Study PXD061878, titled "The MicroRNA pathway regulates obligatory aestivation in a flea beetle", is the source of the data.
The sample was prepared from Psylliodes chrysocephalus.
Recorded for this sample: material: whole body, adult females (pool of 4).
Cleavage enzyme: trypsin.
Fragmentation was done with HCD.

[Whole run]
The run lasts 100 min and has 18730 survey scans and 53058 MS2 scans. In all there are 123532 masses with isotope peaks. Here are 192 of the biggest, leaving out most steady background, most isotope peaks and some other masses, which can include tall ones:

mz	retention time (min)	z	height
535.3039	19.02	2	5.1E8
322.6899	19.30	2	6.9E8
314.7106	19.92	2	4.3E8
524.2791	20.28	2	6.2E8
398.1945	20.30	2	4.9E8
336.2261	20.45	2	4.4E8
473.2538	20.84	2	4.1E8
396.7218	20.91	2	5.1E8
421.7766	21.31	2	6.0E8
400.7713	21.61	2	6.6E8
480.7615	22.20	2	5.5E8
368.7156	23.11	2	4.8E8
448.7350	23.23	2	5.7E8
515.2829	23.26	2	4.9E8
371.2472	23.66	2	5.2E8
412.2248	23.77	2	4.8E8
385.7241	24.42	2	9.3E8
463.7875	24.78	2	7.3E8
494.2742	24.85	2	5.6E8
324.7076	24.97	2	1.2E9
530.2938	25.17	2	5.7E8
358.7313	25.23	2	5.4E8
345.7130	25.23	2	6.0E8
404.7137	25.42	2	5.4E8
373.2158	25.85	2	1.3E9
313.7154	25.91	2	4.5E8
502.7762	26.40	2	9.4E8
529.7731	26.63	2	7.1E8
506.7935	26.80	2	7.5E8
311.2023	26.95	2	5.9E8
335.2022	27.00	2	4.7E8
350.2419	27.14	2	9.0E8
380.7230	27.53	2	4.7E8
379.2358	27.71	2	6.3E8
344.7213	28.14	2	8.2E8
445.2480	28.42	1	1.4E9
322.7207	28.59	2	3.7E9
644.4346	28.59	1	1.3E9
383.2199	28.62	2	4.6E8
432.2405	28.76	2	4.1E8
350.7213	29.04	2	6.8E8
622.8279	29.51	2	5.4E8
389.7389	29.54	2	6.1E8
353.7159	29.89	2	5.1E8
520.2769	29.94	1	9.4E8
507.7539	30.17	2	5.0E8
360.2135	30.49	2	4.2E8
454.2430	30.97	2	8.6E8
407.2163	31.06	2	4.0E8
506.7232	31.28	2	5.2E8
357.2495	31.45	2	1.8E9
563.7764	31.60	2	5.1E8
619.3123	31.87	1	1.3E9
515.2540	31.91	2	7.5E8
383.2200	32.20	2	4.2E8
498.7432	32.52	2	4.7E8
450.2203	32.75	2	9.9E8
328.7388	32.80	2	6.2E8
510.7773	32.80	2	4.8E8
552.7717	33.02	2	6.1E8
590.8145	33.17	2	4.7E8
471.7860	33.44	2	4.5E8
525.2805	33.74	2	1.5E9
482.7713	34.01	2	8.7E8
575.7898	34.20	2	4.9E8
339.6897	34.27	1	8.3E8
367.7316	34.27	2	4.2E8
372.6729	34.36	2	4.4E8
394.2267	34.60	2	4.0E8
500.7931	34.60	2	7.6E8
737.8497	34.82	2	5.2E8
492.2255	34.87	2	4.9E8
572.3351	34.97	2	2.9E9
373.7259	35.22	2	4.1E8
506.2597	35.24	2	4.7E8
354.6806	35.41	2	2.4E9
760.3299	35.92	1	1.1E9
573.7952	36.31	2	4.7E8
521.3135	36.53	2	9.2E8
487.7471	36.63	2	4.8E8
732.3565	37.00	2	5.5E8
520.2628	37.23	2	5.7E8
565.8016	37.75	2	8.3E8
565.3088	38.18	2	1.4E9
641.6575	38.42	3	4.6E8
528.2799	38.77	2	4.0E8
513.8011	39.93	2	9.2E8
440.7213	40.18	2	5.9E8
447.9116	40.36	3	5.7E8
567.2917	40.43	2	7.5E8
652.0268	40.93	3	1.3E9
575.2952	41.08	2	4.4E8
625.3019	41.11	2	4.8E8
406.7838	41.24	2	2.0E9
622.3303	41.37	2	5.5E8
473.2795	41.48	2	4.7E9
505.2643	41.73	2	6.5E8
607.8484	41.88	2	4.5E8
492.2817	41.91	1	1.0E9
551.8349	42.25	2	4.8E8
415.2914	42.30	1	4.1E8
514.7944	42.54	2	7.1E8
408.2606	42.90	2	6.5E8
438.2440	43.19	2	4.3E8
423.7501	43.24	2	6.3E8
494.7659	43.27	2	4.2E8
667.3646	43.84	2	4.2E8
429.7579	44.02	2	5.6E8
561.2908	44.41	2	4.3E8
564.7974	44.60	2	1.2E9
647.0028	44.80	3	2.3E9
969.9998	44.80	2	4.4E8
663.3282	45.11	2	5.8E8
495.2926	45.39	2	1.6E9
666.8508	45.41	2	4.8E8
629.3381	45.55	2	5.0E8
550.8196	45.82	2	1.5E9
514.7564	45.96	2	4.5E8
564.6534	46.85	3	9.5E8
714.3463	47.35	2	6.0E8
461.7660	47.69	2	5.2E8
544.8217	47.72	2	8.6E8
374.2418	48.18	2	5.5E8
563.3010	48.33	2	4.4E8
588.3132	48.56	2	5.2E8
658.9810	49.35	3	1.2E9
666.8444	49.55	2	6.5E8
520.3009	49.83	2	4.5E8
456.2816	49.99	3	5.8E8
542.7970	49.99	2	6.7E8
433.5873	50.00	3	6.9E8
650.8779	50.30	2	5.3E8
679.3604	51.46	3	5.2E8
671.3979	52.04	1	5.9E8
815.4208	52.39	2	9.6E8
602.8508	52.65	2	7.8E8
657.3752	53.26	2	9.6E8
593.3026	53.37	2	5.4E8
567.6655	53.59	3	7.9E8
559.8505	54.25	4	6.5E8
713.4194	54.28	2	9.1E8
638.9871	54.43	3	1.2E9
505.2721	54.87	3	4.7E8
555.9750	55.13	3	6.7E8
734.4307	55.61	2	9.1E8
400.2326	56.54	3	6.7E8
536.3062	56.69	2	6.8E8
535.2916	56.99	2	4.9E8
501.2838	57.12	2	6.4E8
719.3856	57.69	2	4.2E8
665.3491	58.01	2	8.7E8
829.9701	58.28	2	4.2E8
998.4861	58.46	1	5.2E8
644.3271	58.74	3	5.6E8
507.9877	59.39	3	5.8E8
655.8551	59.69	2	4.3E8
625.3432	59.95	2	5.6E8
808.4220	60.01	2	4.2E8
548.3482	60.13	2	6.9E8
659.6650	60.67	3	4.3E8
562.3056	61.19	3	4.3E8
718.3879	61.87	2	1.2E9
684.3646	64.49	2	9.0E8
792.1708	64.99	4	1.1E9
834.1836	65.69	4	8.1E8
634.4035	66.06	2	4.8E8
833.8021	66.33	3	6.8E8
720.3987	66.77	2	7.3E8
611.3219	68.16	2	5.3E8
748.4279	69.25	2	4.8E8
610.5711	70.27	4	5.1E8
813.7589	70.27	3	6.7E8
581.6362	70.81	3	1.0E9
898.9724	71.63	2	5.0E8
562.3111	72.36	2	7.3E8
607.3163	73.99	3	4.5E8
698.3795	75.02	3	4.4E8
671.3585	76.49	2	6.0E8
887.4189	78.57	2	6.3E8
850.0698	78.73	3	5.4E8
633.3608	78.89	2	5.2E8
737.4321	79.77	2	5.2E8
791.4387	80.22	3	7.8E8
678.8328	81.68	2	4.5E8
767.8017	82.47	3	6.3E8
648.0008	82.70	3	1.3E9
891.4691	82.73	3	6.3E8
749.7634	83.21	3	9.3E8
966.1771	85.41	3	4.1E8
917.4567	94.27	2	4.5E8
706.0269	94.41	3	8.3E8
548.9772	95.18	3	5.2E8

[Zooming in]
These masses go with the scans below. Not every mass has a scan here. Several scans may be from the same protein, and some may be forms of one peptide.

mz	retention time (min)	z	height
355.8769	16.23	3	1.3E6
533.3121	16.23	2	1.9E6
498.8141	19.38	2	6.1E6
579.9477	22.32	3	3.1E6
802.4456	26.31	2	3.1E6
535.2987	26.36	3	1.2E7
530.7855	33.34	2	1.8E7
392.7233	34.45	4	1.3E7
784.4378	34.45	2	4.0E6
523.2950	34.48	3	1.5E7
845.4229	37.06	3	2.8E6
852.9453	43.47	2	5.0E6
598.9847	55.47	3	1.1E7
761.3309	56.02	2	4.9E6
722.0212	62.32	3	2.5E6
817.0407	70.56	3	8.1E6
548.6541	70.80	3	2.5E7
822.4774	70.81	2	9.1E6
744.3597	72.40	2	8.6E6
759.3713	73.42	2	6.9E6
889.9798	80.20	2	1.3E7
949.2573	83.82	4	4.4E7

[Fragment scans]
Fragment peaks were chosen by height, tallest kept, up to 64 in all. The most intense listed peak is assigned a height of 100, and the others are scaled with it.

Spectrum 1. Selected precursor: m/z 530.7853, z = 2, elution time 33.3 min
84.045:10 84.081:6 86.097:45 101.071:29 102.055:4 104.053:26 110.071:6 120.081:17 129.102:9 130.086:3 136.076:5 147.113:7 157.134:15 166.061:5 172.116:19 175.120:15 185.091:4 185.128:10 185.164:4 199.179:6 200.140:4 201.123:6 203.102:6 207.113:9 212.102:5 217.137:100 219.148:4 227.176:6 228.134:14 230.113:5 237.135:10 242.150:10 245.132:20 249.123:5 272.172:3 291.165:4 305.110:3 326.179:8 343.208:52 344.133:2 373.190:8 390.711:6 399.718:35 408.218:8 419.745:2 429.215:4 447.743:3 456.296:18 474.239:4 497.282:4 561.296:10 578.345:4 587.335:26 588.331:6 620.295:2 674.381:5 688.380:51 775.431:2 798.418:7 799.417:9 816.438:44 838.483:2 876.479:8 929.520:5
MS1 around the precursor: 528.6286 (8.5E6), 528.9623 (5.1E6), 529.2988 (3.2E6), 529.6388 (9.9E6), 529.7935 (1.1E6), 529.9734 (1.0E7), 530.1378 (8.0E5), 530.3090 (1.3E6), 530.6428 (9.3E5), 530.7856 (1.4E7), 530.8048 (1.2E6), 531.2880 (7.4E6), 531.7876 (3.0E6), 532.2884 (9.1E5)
Sequence: MLQTMIPAR, probability 0.99
Fragment matches: immonium Q-NH3 (84.045), immonium L/I (86.097), immonium Q (101.071), immonium M (104.053), y1 (175.120), int QT-H2O (212.102), a2 (217.137), int QT (230.113), int LQ (242.150), b2 (245.132), y3-NH3 (326.179), y3 (343.208), b3 (373.190), y7-H2O 2+ (399.718), y4 (456.296), b4 (474.239), y5 (587.335), y6 (688.380), y7-H2O (798.418), y7-NH3 (799.417), y7 (816.438), y8 (929.520)

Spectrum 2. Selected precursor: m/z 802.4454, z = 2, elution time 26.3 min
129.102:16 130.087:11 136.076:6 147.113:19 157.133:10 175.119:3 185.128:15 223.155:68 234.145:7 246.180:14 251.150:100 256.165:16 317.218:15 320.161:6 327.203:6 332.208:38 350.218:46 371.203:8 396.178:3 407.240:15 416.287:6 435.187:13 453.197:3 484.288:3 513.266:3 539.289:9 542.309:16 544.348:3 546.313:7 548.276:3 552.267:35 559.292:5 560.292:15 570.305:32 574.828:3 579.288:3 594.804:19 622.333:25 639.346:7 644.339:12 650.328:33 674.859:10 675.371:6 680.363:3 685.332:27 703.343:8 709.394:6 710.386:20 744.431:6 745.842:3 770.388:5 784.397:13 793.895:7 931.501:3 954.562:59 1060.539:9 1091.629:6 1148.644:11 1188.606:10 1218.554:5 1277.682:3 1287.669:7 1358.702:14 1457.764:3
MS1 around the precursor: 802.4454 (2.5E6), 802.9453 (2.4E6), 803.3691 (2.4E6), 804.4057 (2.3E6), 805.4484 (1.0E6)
Sequence: ALAAEGHPLAEQVAVK, probability 0.99
Fragment matches: y1-H2O (129.102), y1-NH3 (130.087), y1 (147.113), a2 (157.133), b2 (185.128), y2 (246.180), b3 (256.165), y3 (317.218), b4 (327.203), y4 (416.287), b6 (513.266), y5 (544.348), y10 2+ (546.313), y11 2+ (574.828), b12 2+ (594.804), a7 (622.333), y12 2+ (639.346), b13 2+ (644.339), b7 (650.328), y13 2+ (674.859), y14 2+ (710.386), y7 (744.431), b10 (931.501), y9 (954.562), b11 (1060.539), y10 (1091.629), y11 (1148.644), b12 (1188.606), y12 (1277.682), b13 (1287.669), b14 (1358.702), b15 (1457.764)

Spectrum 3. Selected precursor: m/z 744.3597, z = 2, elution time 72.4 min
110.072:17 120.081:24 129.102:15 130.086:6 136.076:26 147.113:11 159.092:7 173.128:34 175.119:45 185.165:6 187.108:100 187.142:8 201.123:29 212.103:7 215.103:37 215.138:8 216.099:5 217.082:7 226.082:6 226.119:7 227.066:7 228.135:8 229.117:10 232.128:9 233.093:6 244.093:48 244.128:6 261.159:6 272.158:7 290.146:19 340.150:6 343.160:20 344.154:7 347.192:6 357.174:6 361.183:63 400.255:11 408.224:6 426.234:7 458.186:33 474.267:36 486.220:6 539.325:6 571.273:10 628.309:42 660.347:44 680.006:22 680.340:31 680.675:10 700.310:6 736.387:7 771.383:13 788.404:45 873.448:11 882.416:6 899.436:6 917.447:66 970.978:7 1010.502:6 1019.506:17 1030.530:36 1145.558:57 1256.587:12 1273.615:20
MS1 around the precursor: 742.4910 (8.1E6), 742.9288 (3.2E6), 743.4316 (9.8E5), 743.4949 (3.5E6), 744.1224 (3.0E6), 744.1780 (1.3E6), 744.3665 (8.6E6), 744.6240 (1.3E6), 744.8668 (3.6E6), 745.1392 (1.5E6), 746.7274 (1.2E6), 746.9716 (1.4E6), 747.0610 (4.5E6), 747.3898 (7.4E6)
Sequence: DVQDLEQWIADR, probability 0.99
Fragment matches: immonium W (159.092), y1 (175.119), a2 (187.108), int DL-CO (201.123), b2 (215.103), int QD-CO (216.099), int VQ (228.135), int DL (229.117), int QD (244.093), y2 (290.146), b3 (343.160), y3-NH3 (344.154), int QDL (357.174), y3 (361.183), b4 (458.186), y4 (474.267), int QDLE (486.220), b5 (571.273), y10-H2O 2+ (628.309), y5 (660.347), b6 (700.310), y6-NH3 (771.383), y6 (788.404), y7-H2O (899.436), y7 (917.447), y8 (1030.530), y9 (1145.558), y10-NH3 (1256.587), y10 (1273.615)

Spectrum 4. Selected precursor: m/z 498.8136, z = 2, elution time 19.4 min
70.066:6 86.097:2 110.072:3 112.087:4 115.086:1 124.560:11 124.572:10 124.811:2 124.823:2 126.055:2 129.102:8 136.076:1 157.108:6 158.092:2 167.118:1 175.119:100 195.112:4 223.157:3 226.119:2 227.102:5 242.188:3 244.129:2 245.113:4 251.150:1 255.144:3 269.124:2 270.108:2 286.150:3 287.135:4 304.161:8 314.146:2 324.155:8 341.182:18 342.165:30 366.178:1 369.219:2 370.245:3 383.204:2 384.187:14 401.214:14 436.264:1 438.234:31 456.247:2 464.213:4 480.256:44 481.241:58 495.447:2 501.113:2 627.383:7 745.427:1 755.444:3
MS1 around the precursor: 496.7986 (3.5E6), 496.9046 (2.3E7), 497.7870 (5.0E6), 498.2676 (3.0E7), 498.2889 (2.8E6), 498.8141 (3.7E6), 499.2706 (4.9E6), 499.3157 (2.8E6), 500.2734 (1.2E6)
Sequence: unidentified

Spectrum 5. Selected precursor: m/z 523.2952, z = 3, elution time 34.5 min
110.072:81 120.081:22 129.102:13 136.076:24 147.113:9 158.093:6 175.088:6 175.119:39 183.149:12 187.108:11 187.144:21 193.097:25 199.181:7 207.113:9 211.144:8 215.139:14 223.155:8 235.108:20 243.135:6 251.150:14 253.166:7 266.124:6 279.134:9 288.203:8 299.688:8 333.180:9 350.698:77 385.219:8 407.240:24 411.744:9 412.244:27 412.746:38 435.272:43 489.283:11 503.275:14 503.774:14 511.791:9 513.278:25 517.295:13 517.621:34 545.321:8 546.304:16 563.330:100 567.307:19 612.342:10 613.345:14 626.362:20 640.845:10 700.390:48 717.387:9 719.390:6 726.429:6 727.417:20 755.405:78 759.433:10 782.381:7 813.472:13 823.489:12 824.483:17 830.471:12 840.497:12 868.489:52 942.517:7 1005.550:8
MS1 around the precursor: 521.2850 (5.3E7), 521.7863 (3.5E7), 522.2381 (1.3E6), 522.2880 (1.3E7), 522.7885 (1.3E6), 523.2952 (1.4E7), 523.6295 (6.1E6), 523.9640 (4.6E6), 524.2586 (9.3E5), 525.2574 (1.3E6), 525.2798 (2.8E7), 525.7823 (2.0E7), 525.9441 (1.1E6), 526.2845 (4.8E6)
Sequence: LRDQLELHQFLR, probability 0.99
Fragment matches: immonium H (110.072), immonium F (120.081), y1-NH3 (158.093), y1 (175.119), int LE-CO (215.139), int LH-CO (223.155), int LE (243.135), int LH (251.150), b2-NH3 (253.166), int HQ (266.124), y2 (288.203), y5 2+ (350.698), b3 (385.219), y6 2+ (407.240), y3 (435.272), b8 2+ (503.275), b8 2+ 13C (503.774), b4 (513.278), p-H2O 3+ (517.295), p-NH3 3+ (517.621), y4-H2O (545.321), y4-NH3 (546.304), y4 (563.330), b9 2+ (567.307), b5 (626.362), b10 2+ (640.845), y5 (700.390), y11-NH3 2+ (719.390), b6 (755.405), y6 (813.472), a7 (840.497), b7 (868.489), y7 (942.517), b8 (1005.550)

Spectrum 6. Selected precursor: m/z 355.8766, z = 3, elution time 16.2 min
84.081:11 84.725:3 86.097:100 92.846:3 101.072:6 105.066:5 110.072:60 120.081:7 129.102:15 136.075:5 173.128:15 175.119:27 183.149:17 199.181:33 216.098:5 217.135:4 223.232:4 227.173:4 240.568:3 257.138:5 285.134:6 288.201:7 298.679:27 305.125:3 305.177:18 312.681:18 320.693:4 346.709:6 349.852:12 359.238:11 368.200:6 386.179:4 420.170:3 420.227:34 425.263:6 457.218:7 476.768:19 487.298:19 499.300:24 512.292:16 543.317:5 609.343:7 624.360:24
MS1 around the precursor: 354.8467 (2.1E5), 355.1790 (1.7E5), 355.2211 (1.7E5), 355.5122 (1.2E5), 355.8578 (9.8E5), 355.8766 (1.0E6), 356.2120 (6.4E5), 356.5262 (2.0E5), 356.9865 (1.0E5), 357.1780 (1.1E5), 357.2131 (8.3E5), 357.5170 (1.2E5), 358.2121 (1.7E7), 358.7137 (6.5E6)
Sequence: LLSQHQAIR, probability 0.99
Fragment matches: immonium L/I (86.097), immonium Q (101.072), immonium H (110.072), y1 (175.119), a2 (199.181), int SQ (216.098), b2 (227.173), y2 (288.201), y5 2+ (312.681), y3 (359.238), y6-NH3 2+ (368.200), y7 2+ (420.227), y8 2+ (476.768), y4 (487.298), y5 (624.360)
Another precursor seems to contribute: HFTAPSHIR, 3+, precursor 355.86. Ions: b2 (285.134), b3 (386.179), y3 (425.263), b4 (457.218), y4 (512.292), y5 (609.343)

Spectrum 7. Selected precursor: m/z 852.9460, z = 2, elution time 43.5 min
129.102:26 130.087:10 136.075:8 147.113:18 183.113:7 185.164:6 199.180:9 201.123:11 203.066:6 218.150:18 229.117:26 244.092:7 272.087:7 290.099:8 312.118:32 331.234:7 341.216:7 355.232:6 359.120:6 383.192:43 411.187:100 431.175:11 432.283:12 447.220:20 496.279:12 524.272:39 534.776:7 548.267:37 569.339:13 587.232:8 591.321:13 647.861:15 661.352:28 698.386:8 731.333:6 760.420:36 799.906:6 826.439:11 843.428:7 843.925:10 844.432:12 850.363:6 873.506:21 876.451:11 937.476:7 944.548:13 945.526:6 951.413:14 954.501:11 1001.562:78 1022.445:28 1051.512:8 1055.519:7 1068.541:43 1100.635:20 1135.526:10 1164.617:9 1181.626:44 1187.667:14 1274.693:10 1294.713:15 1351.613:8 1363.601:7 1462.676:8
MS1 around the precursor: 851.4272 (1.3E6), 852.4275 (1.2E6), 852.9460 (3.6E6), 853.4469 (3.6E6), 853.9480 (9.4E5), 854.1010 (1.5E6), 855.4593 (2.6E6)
Sequence: (-17.03)-QAEVILNQQEHTLAK, probability 0.99
Fragment matches: y1-H2O (129.102), y1-NH3 (130.087), y1 (147.113), y2-NH3 (201.123), y2 (218.150), b3 (312.118), y3 (331.234), int ILN (341.216), a4 (383.192), b4 (411.187), y4 (432.283), a5 (496.279), b5 (524.272), y9 2+ (534.776), y5 (569.339), y10 2+ (591.321), y11 2+ (647.861), y6 (698.386), y7 (826.439), p-NH3 2+ (844.432), y8-NH3 (937.476), y8 (954.501), y9-NH3 (1051.512), y9 (1068.541), y10 (1181.626), y11 (1294.713)
Another precursor seems to contribute: LDSDSSVGAIVITGNEK, 2+, precursor 852.94. Ions: b2 (229.117), b4 (431.175), y4 (447.220), y5 (548.267), y6 (661.352), y7 (760.420), y8 (873.506), y9 (944.548), y10 (1001.562), y11 (1100.635), y12 (1187.667), y13 (1274.693)

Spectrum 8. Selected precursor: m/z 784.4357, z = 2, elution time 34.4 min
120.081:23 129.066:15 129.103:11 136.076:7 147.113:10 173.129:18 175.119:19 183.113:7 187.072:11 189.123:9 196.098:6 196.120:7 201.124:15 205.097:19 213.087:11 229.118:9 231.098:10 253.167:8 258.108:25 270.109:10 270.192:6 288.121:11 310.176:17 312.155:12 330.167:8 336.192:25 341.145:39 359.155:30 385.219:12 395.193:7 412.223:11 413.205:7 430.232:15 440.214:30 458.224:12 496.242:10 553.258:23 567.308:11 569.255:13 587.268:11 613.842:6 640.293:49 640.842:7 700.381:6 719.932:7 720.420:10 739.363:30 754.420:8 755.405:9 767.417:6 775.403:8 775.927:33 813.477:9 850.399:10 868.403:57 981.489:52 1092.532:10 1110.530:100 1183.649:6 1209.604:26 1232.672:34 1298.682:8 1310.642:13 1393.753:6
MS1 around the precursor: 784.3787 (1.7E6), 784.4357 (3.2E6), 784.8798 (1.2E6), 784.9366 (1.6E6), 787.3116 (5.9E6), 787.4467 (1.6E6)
Same neutral mass as scan 5, in a different charge state and at about the same time. Shared peaks include that scan's b3, b6, b9 2+, b10 2+, y1, y5 and y6.
Sequence: LRDQLELHQFLR, probability 0.99
Fragment matches: immonium F (120.081), y1 (175.119), b2-NH3 (253.167), b2 (270.192), b3 (385.219), b4-NH3 (496.242), b9 2+ (567.308), b10 2+ (640.842), y5 (700.381), b6 (755.405), p-NH3 2+ (775.927), y6 (813.477), y9 (1183.649), y10 (1298.682), b11 (1393.753)
Another precursor seems to contribute: AGETVEIEVSGGEYK, 2+, precursor 784.38. Ions: b2 (129.066), y1 (147.113), b3 (258.108), y2 (310.176), b4 (359.155), b5 (458.224), y5 (553.258), b6 (587.268), y6 (640.293), y7 (739.363), y8 (868.403), y9 (981.489), y10 (1110.530), y11 (1209.604), y12 (1310.642)

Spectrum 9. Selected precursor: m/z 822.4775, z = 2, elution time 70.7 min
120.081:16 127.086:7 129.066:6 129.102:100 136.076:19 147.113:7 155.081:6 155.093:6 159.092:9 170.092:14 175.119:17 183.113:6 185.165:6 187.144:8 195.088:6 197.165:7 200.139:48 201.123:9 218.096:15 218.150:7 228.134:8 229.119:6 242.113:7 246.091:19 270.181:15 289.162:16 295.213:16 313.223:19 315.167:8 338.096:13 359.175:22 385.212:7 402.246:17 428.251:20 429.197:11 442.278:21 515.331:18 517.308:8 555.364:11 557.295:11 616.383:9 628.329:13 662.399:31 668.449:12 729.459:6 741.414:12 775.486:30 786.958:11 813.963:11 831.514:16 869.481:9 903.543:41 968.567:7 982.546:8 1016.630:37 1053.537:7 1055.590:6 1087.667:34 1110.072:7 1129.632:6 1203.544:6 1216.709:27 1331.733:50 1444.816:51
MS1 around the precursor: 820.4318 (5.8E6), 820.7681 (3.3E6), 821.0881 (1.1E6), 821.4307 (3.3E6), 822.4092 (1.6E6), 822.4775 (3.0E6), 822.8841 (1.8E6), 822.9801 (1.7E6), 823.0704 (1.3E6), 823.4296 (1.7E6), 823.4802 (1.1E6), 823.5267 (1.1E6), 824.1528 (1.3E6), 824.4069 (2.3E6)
Sequence: AKLDEALQLFLLNR, probability 0.99
Fragment matches: immonium F (120.081), y1 (175.119), b2-NH3 (183.113), b2 (200.139), int LD-CO (201.123), int LN (228.134), int LD (229.119), y2 (289.162), b3-H2O (295.213), b3 (313.223), y3 (402.246), b4 (428.251), int LDEA (429.197), y4 (515.331), b5 (557.295), b6 (628.329), y5 (662.399), b7 (741.414), y6 (775.486), y13 2+ (786.958), p-NH3 2+ (813.963), b8 (869.481), y7 (903.543), b9 (982.546), y8 (1016.630), y9 (1087.667), b10 (1129.632), y10 (1216.709), y11 (1331.733), y12 (1444.816)

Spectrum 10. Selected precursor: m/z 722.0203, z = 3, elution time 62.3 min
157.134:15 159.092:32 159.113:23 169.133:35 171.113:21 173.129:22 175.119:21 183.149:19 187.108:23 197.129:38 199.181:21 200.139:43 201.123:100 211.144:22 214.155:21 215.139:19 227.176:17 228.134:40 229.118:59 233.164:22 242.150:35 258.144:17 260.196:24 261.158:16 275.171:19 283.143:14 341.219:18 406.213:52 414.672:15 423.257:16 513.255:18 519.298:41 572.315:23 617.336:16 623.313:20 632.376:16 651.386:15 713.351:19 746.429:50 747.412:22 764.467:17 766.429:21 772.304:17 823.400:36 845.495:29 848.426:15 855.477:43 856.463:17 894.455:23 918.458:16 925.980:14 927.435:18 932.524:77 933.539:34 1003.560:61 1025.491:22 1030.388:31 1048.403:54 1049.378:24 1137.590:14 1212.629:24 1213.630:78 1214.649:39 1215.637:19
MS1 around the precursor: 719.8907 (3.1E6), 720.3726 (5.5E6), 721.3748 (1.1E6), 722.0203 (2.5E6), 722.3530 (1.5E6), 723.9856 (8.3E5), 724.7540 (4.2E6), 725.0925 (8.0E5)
Sequence: QIESDDTGSDLASVNILMQK, probability 0.99
Fragment matches: a2 (214.155), b2 (242.150), y2-NH3 (258.144), y2 (275.171), int NIL (341.219), y3 (406.213), y7 2+ (423.257), y4 (519.298), y5 (632.376), y6 (746.429), b7-NH3 (772.304), y7 (845.495), y8 (932.524), y9 (1003.560), b10-H2O (1030.388), b10 (1048.403), y11-NH3 (1214.649)

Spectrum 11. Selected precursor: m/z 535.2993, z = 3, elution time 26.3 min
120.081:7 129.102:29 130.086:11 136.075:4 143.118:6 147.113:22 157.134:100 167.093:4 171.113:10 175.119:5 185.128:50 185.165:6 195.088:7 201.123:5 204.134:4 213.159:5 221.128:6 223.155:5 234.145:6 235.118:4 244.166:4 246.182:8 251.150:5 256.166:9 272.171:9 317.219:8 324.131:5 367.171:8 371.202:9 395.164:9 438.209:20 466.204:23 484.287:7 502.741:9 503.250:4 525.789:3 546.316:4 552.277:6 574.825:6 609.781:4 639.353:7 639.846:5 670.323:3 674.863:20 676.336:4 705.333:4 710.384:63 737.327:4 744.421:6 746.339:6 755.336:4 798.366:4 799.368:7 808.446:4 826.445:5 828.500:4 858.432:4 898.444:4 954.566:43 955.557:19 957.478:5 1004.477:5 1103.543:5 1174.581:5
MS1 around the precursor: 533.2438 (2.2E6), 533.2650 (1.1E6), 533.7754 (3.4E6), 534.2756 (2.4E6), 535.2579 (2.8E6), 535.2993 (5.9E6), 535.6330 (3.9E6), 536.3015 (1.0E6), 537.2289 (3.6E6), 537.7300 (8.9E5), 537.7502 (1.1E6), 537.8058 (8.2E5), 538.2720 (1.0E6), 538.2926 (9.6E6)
The same neutral mass as scan 2, in a different charge state and at about the same time. The peaks in common include scan 2's y3, y7, y9, y10 2+, y11 2+, y12 2+, y13 2+ and y14 2+.
Sequence: ALAAEGHPLAEQVAVK, probability 0.99
Fragment matches: y1-H2O (129.102), y1-NH3 (130.086), int VA-CO (143.118), y1 (147.113), a2 (157.134), int GH-CO (167.093), int VA (171.113), b2 (185.128), int GH (195.088), int HP (235.118), y2 (246.182), b3 (256.166), y3 (317.219), int EGH (324.131), y10 2+ (546.316), y11 2+ (574.825), y12 2+ (639.353), y13 2+ (674.863), y14 2+ (710.384), y7 (744.421), y9 (954.566)

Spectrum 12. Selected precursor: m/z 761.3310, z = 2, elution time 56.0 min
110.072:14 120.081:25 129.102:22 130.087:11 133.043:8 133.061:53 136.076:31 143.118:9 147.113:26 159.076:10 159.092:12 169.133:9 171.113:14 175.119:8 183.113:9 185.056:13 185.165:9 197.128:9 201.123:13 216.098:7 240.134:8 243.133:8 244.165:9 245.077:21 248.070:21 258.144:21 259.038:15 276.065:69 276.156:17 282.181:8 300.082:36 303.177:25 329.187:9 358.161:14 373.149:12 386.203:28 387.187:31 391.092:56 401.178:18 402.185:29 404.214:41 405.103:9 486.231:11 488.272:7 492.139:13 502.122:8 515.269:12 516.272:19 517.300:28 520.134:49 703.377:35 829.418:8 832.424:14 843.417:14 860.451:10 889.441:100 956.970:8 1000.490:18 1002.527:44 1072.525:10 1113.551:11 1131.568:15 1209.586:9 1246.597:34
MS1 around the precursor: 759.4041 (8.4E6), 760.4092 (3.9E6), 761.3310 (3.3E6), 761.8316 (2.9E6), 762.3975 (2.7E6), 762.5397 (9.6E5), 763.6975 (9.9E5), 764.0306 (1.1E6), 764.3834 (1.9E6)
Sequence: DC(+57.02)DELGEWIQEK, probability 0.99
Fragment matches: y1-H2O (129.102), y1-NH3 (130.087), immonium C(cam) (133.043), int LG-CO (143.118), y1 (147.113), immonium W (159.092), int LG (171.113), int EL (243.133), int DE (245.077), a2 (248.070), y2-H2O (258.144), b2 (276.065), y2 (276.156), int DEL (358.161), int GEW (373.149), y3-H2O (386.203), y3-NH3 (387.187), b3 (391.092), y3 (404.214), a4 (492.139), b4-H2O (502.122), y4 (517.300), b4 (520.134), y5 (703.377), y6 (832.424), y7 (889.441), y8 (1002.527), y9-H2O (1113.551), y9 (1131.568), y10 (1246.597)

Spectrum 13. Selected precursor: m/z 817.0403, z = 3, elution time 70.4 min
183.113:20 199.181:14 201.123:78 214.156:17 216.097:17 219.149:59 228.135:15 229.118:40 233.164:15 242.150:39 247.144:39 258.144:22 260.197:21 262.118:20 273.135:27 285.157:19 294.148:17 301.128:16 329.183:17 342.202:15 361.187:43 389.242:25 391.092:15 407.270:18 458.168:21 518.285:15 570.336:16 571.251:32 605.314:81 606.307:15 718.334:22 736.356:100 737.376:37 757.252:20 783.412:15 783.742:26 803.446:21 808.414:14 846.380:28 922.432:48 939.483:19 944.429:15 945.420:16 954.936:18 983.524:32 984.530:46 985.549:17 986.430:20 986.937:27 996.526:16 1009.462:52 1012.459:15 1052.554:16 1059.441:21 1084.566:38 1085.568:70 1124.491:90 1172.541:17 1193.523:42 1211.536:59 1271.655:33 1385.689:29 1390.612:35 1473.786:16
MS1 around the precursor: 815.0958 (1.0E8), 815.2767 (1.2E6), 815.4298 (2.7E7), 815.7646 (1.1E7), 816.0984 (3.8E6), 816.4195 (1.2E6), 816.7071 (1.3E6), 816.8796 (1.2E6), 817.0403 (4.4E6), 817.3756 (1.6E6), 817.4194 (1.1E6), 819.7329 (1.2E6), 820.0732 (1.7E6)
Sequence: EVLIHQTC(+57.02)DDIDSWMSELEK isolated at M+1, probability 0.99
Fragment matches: a2 (201.123), b2 (229.118), y2-H2O (258.144), b3 (342.202), y3 (389.242), int C(+57.02)DD (391.092), y4 (518.285), y5 (605.314), y6 (736.356), b7-H2O (803.446), y7 (922.432), y8 (1009.462), y9 (1124.491), b10-H2O (1193.523), b10 (1211.536)

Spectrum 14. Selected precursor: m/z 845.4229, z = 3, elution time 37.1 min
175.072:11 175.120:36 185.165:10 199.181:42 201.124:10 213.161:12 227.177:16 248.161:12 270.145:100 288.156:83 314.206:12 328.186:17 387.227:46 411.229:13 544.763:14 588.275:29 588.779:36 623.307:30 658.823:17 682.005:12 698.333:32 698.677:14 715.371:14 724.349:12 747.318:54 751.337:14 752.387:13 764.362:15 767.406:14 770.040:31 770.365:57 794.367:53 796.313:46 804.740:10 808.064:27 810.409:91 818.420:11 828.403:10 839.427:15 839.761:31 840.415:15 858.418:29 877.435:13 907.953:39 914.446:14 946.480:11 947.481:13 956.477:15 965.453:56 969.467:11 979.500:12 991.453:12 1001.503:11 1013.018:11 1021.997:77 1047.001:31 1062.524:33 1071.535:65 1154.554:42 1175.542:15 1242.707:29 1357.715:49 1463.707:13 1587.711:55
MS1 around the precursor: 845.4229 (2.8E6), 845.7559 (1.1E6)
Compared with scan 6, this peptide measures about 1468.64 Da heavier. The peaks in common include that scan's b2. Shifted by that mass, divided by the ion's charge: that scan's y5 2+ to 1047.001 (y17 2+ here), y7 2+ to 1154.554 (y19 2+ here).
Sequence: LLSQHQAIREEIDNYTPDYTK, probability 0.90
Fragment matches: a2 (199.181), b2 (227.177), y2 (248.161), b3 (314.206), y3 (411.229), y5 (623.307), y6 (724.349), b13 2+ (767.406), p-H2O 3+ (839.427), p-NH3 3+ (839.761), y15 2+ (914.446), b16-H2O 2+ (947.481), b16 2+ (956.477), y16-H2O 2+ (969.467), y17 2+ (1047.001), b18 2+ (1062.524), y19 2+ (1154.554)

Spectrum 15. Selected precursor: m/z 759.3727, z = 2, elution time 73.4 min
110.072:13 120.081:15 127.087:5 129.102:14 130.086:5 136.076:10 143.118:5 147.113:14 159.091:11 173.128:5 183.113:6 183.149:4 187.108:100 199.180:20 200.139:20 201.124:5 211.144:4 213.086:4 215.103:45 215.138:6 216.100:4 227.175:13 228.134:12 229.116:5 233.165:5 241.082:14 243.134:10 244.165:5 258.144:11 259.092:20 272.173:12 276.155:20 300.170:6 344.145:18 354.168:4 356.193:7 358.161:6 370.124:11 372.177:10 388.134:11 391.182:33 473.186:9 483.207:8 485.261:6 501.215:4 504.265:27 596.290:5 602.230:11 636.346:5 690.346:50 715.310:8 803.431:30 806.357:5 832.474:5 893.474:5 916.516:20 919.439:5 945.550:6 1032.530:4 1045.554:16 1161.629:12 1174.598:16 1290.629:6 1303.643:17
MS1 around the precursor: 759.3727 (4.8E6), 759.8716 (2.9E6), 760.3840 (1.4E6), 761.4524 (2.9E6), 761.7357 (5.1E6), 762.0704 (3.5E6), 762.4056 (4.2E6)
Sequence: DVEEELLWIDEK, probability 0.99
Fragment matches: y1-H2O (129.102), y1-NH3 (130.086), y1 (147.113), immonium W (159.091), a2 (187.108), int LL-CO (199.180), int VE-CO (201.124), b2 (215.103), int EL-CO (215.138), int LL (227.175), int VE (229.116), int EE-H2O (241.082), int EL (243.134), y2-H2O (258.144), int EE (259.092), y2 (276.155), int LW (300.170), b3 (344.145), int EEL-H2O (354.168), int VEE (358.161), int EEE-H2O (370.124), int EEL (372.177), int EEE (388.134), y3 (391.182), b4 (473.186), int EELL (485.261), int EEEL (501.215), y4 (504.265), b5 (602.230), y5 (690.346), b6 (715.310), y6 (803.431), y7 (916.516), y8 (1045.554), y9 (1174.598), y10 (1303.643)

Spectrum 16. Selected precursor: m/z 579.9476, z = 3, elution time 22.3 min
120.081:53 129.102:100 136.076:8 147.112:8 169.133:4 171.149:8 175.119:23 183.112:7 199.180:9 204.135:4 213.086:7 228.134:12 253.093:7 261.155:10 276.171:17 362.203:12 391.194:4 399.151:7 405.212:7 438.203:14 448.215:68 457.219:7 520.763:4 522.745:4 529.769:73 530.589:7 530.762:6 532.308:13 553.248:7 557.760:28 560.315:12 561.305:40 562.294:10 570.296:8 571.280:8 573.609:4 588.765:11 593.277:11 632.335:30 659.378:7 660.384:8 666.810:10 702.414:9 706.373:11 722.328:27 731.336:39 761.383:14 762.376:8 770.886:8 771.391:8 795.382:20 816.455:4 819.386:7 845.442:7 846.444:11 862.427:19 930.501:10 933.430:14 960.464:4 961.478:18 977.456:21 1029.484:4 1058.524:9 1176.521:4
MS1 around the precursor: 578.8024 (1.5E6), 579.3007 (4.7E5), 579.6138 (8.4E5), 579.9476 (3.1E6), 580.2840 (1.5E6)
Sequence: FKEFAHDTEAIGSER isolated at M+1, probability 0.99
Fragment matches: immonium F (120.081), y1 (175.119), int HD (253.093), b2 (276.171), y3 (391.194), b3 (405.212), b7 2+ (438.203), y4 (448.215), y14 3+ (530.589), b9 2+ (553.248), y10 2+ (557.760), y5 (561.305), p-H2O 3+ (573.609), b10 2+ (588.765), y11 2+ (593.277), y6 (632.335), y12 2+ (666.810), y13-H2O 2+ (722.328), y13 2+ (731.336), y7 (761.383), y14 2+ (795.382), y8 (862.427), y9 (977.456), b10 (1176.521)

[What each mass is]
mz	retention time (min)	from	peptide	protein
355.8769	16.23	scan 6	LLSQHQAIR	Spectrin beta chain (A0A9P0CIG6)
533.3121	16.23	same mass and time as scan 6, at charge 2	LLSQHQAIR	Spectrin beta chain (A0A9P0CIG6)
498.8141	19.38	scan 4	no label	-
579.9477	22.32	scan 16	FKEFAHDTEAIGSER isolated at M+1	Spectrin beta chain (A0A9P0CIG6)
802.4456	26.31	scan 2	ALAAEGHPLAEQVAVK	Spectrin beta chain (A0A9P0CIG6)
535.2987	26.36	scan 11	ALAAEGHPLAEQVAVK	Spectrin beta chain (A0A9P0CIG6)
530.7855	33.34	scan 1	MLQTMIPAR	Spectrin beta chain (A0A9P0CIG6)
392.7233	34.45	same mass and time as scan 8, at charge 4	LRDQLELHQFLR	Spectrin beta chain (A0A9P0CIG6)
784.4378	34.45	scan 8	LRDQLELHQFLR	Spectrin beta chain (A0A9P0CIG6)
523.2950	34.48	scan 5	LRDQLELHQFLR	Spectrin beta chain (A0A9P0CIG6)
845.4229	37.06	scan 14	LLSQHQAIREEIDNYTPDYTK	Spectrin beta chain (A0A9P0CIG6)
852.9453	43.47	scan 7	(-17.03)-QAEVILNQQEHTLAK	Spectrin beta chain (A0A9P0CIG6)
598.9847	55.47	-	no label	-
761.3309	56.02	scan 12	DC(+57.02)DELGEWIQEK	Spectrin beta chain (A0A9P0CIG6)
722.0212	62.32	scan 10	QIESDDTGSDLASVNILMQK	Spectrin beta chain (A0A9P0CIG6)
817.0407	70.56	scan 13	EVLIHQTC(+57.02)DDIDSWMSELEK isolated at M+1	Spectrin beta chain (A0A9P0CIG6)
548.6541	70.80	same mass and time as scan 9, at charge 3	AKLDEALQLFLLNR	Spectrin beta chain (A0A9P0CIG6)
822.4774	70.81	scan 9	AKLDEALQLFLLNR	Spectrin beta chain (A0A9P0CIG6)
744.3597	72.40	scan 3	DVQDLEQWIADR	Spectrin beta chain (A0A9P0CIG6)
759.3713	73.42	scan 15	DVEEELLWIDEK	Spectrin beta chain (A0A9P0CIG6)
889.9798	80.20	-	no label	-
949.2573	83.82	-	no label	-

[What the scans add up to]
- Scans 1, 2, 3, 5, 6, 7, 8, 9, 10, 11, 12, 13, 14, 15 and 16: 13 peptides of Spectrin beta chain (PSYICH_LOCUS1264, A0A9P0CIG6). These scans cover residues 867-875, 1096-1116, 1179-1193, 1270-1293, 1381-1420, 1494-1505, 1657-1672, 1692-1717 and 1740-1754 of its 2371 residues.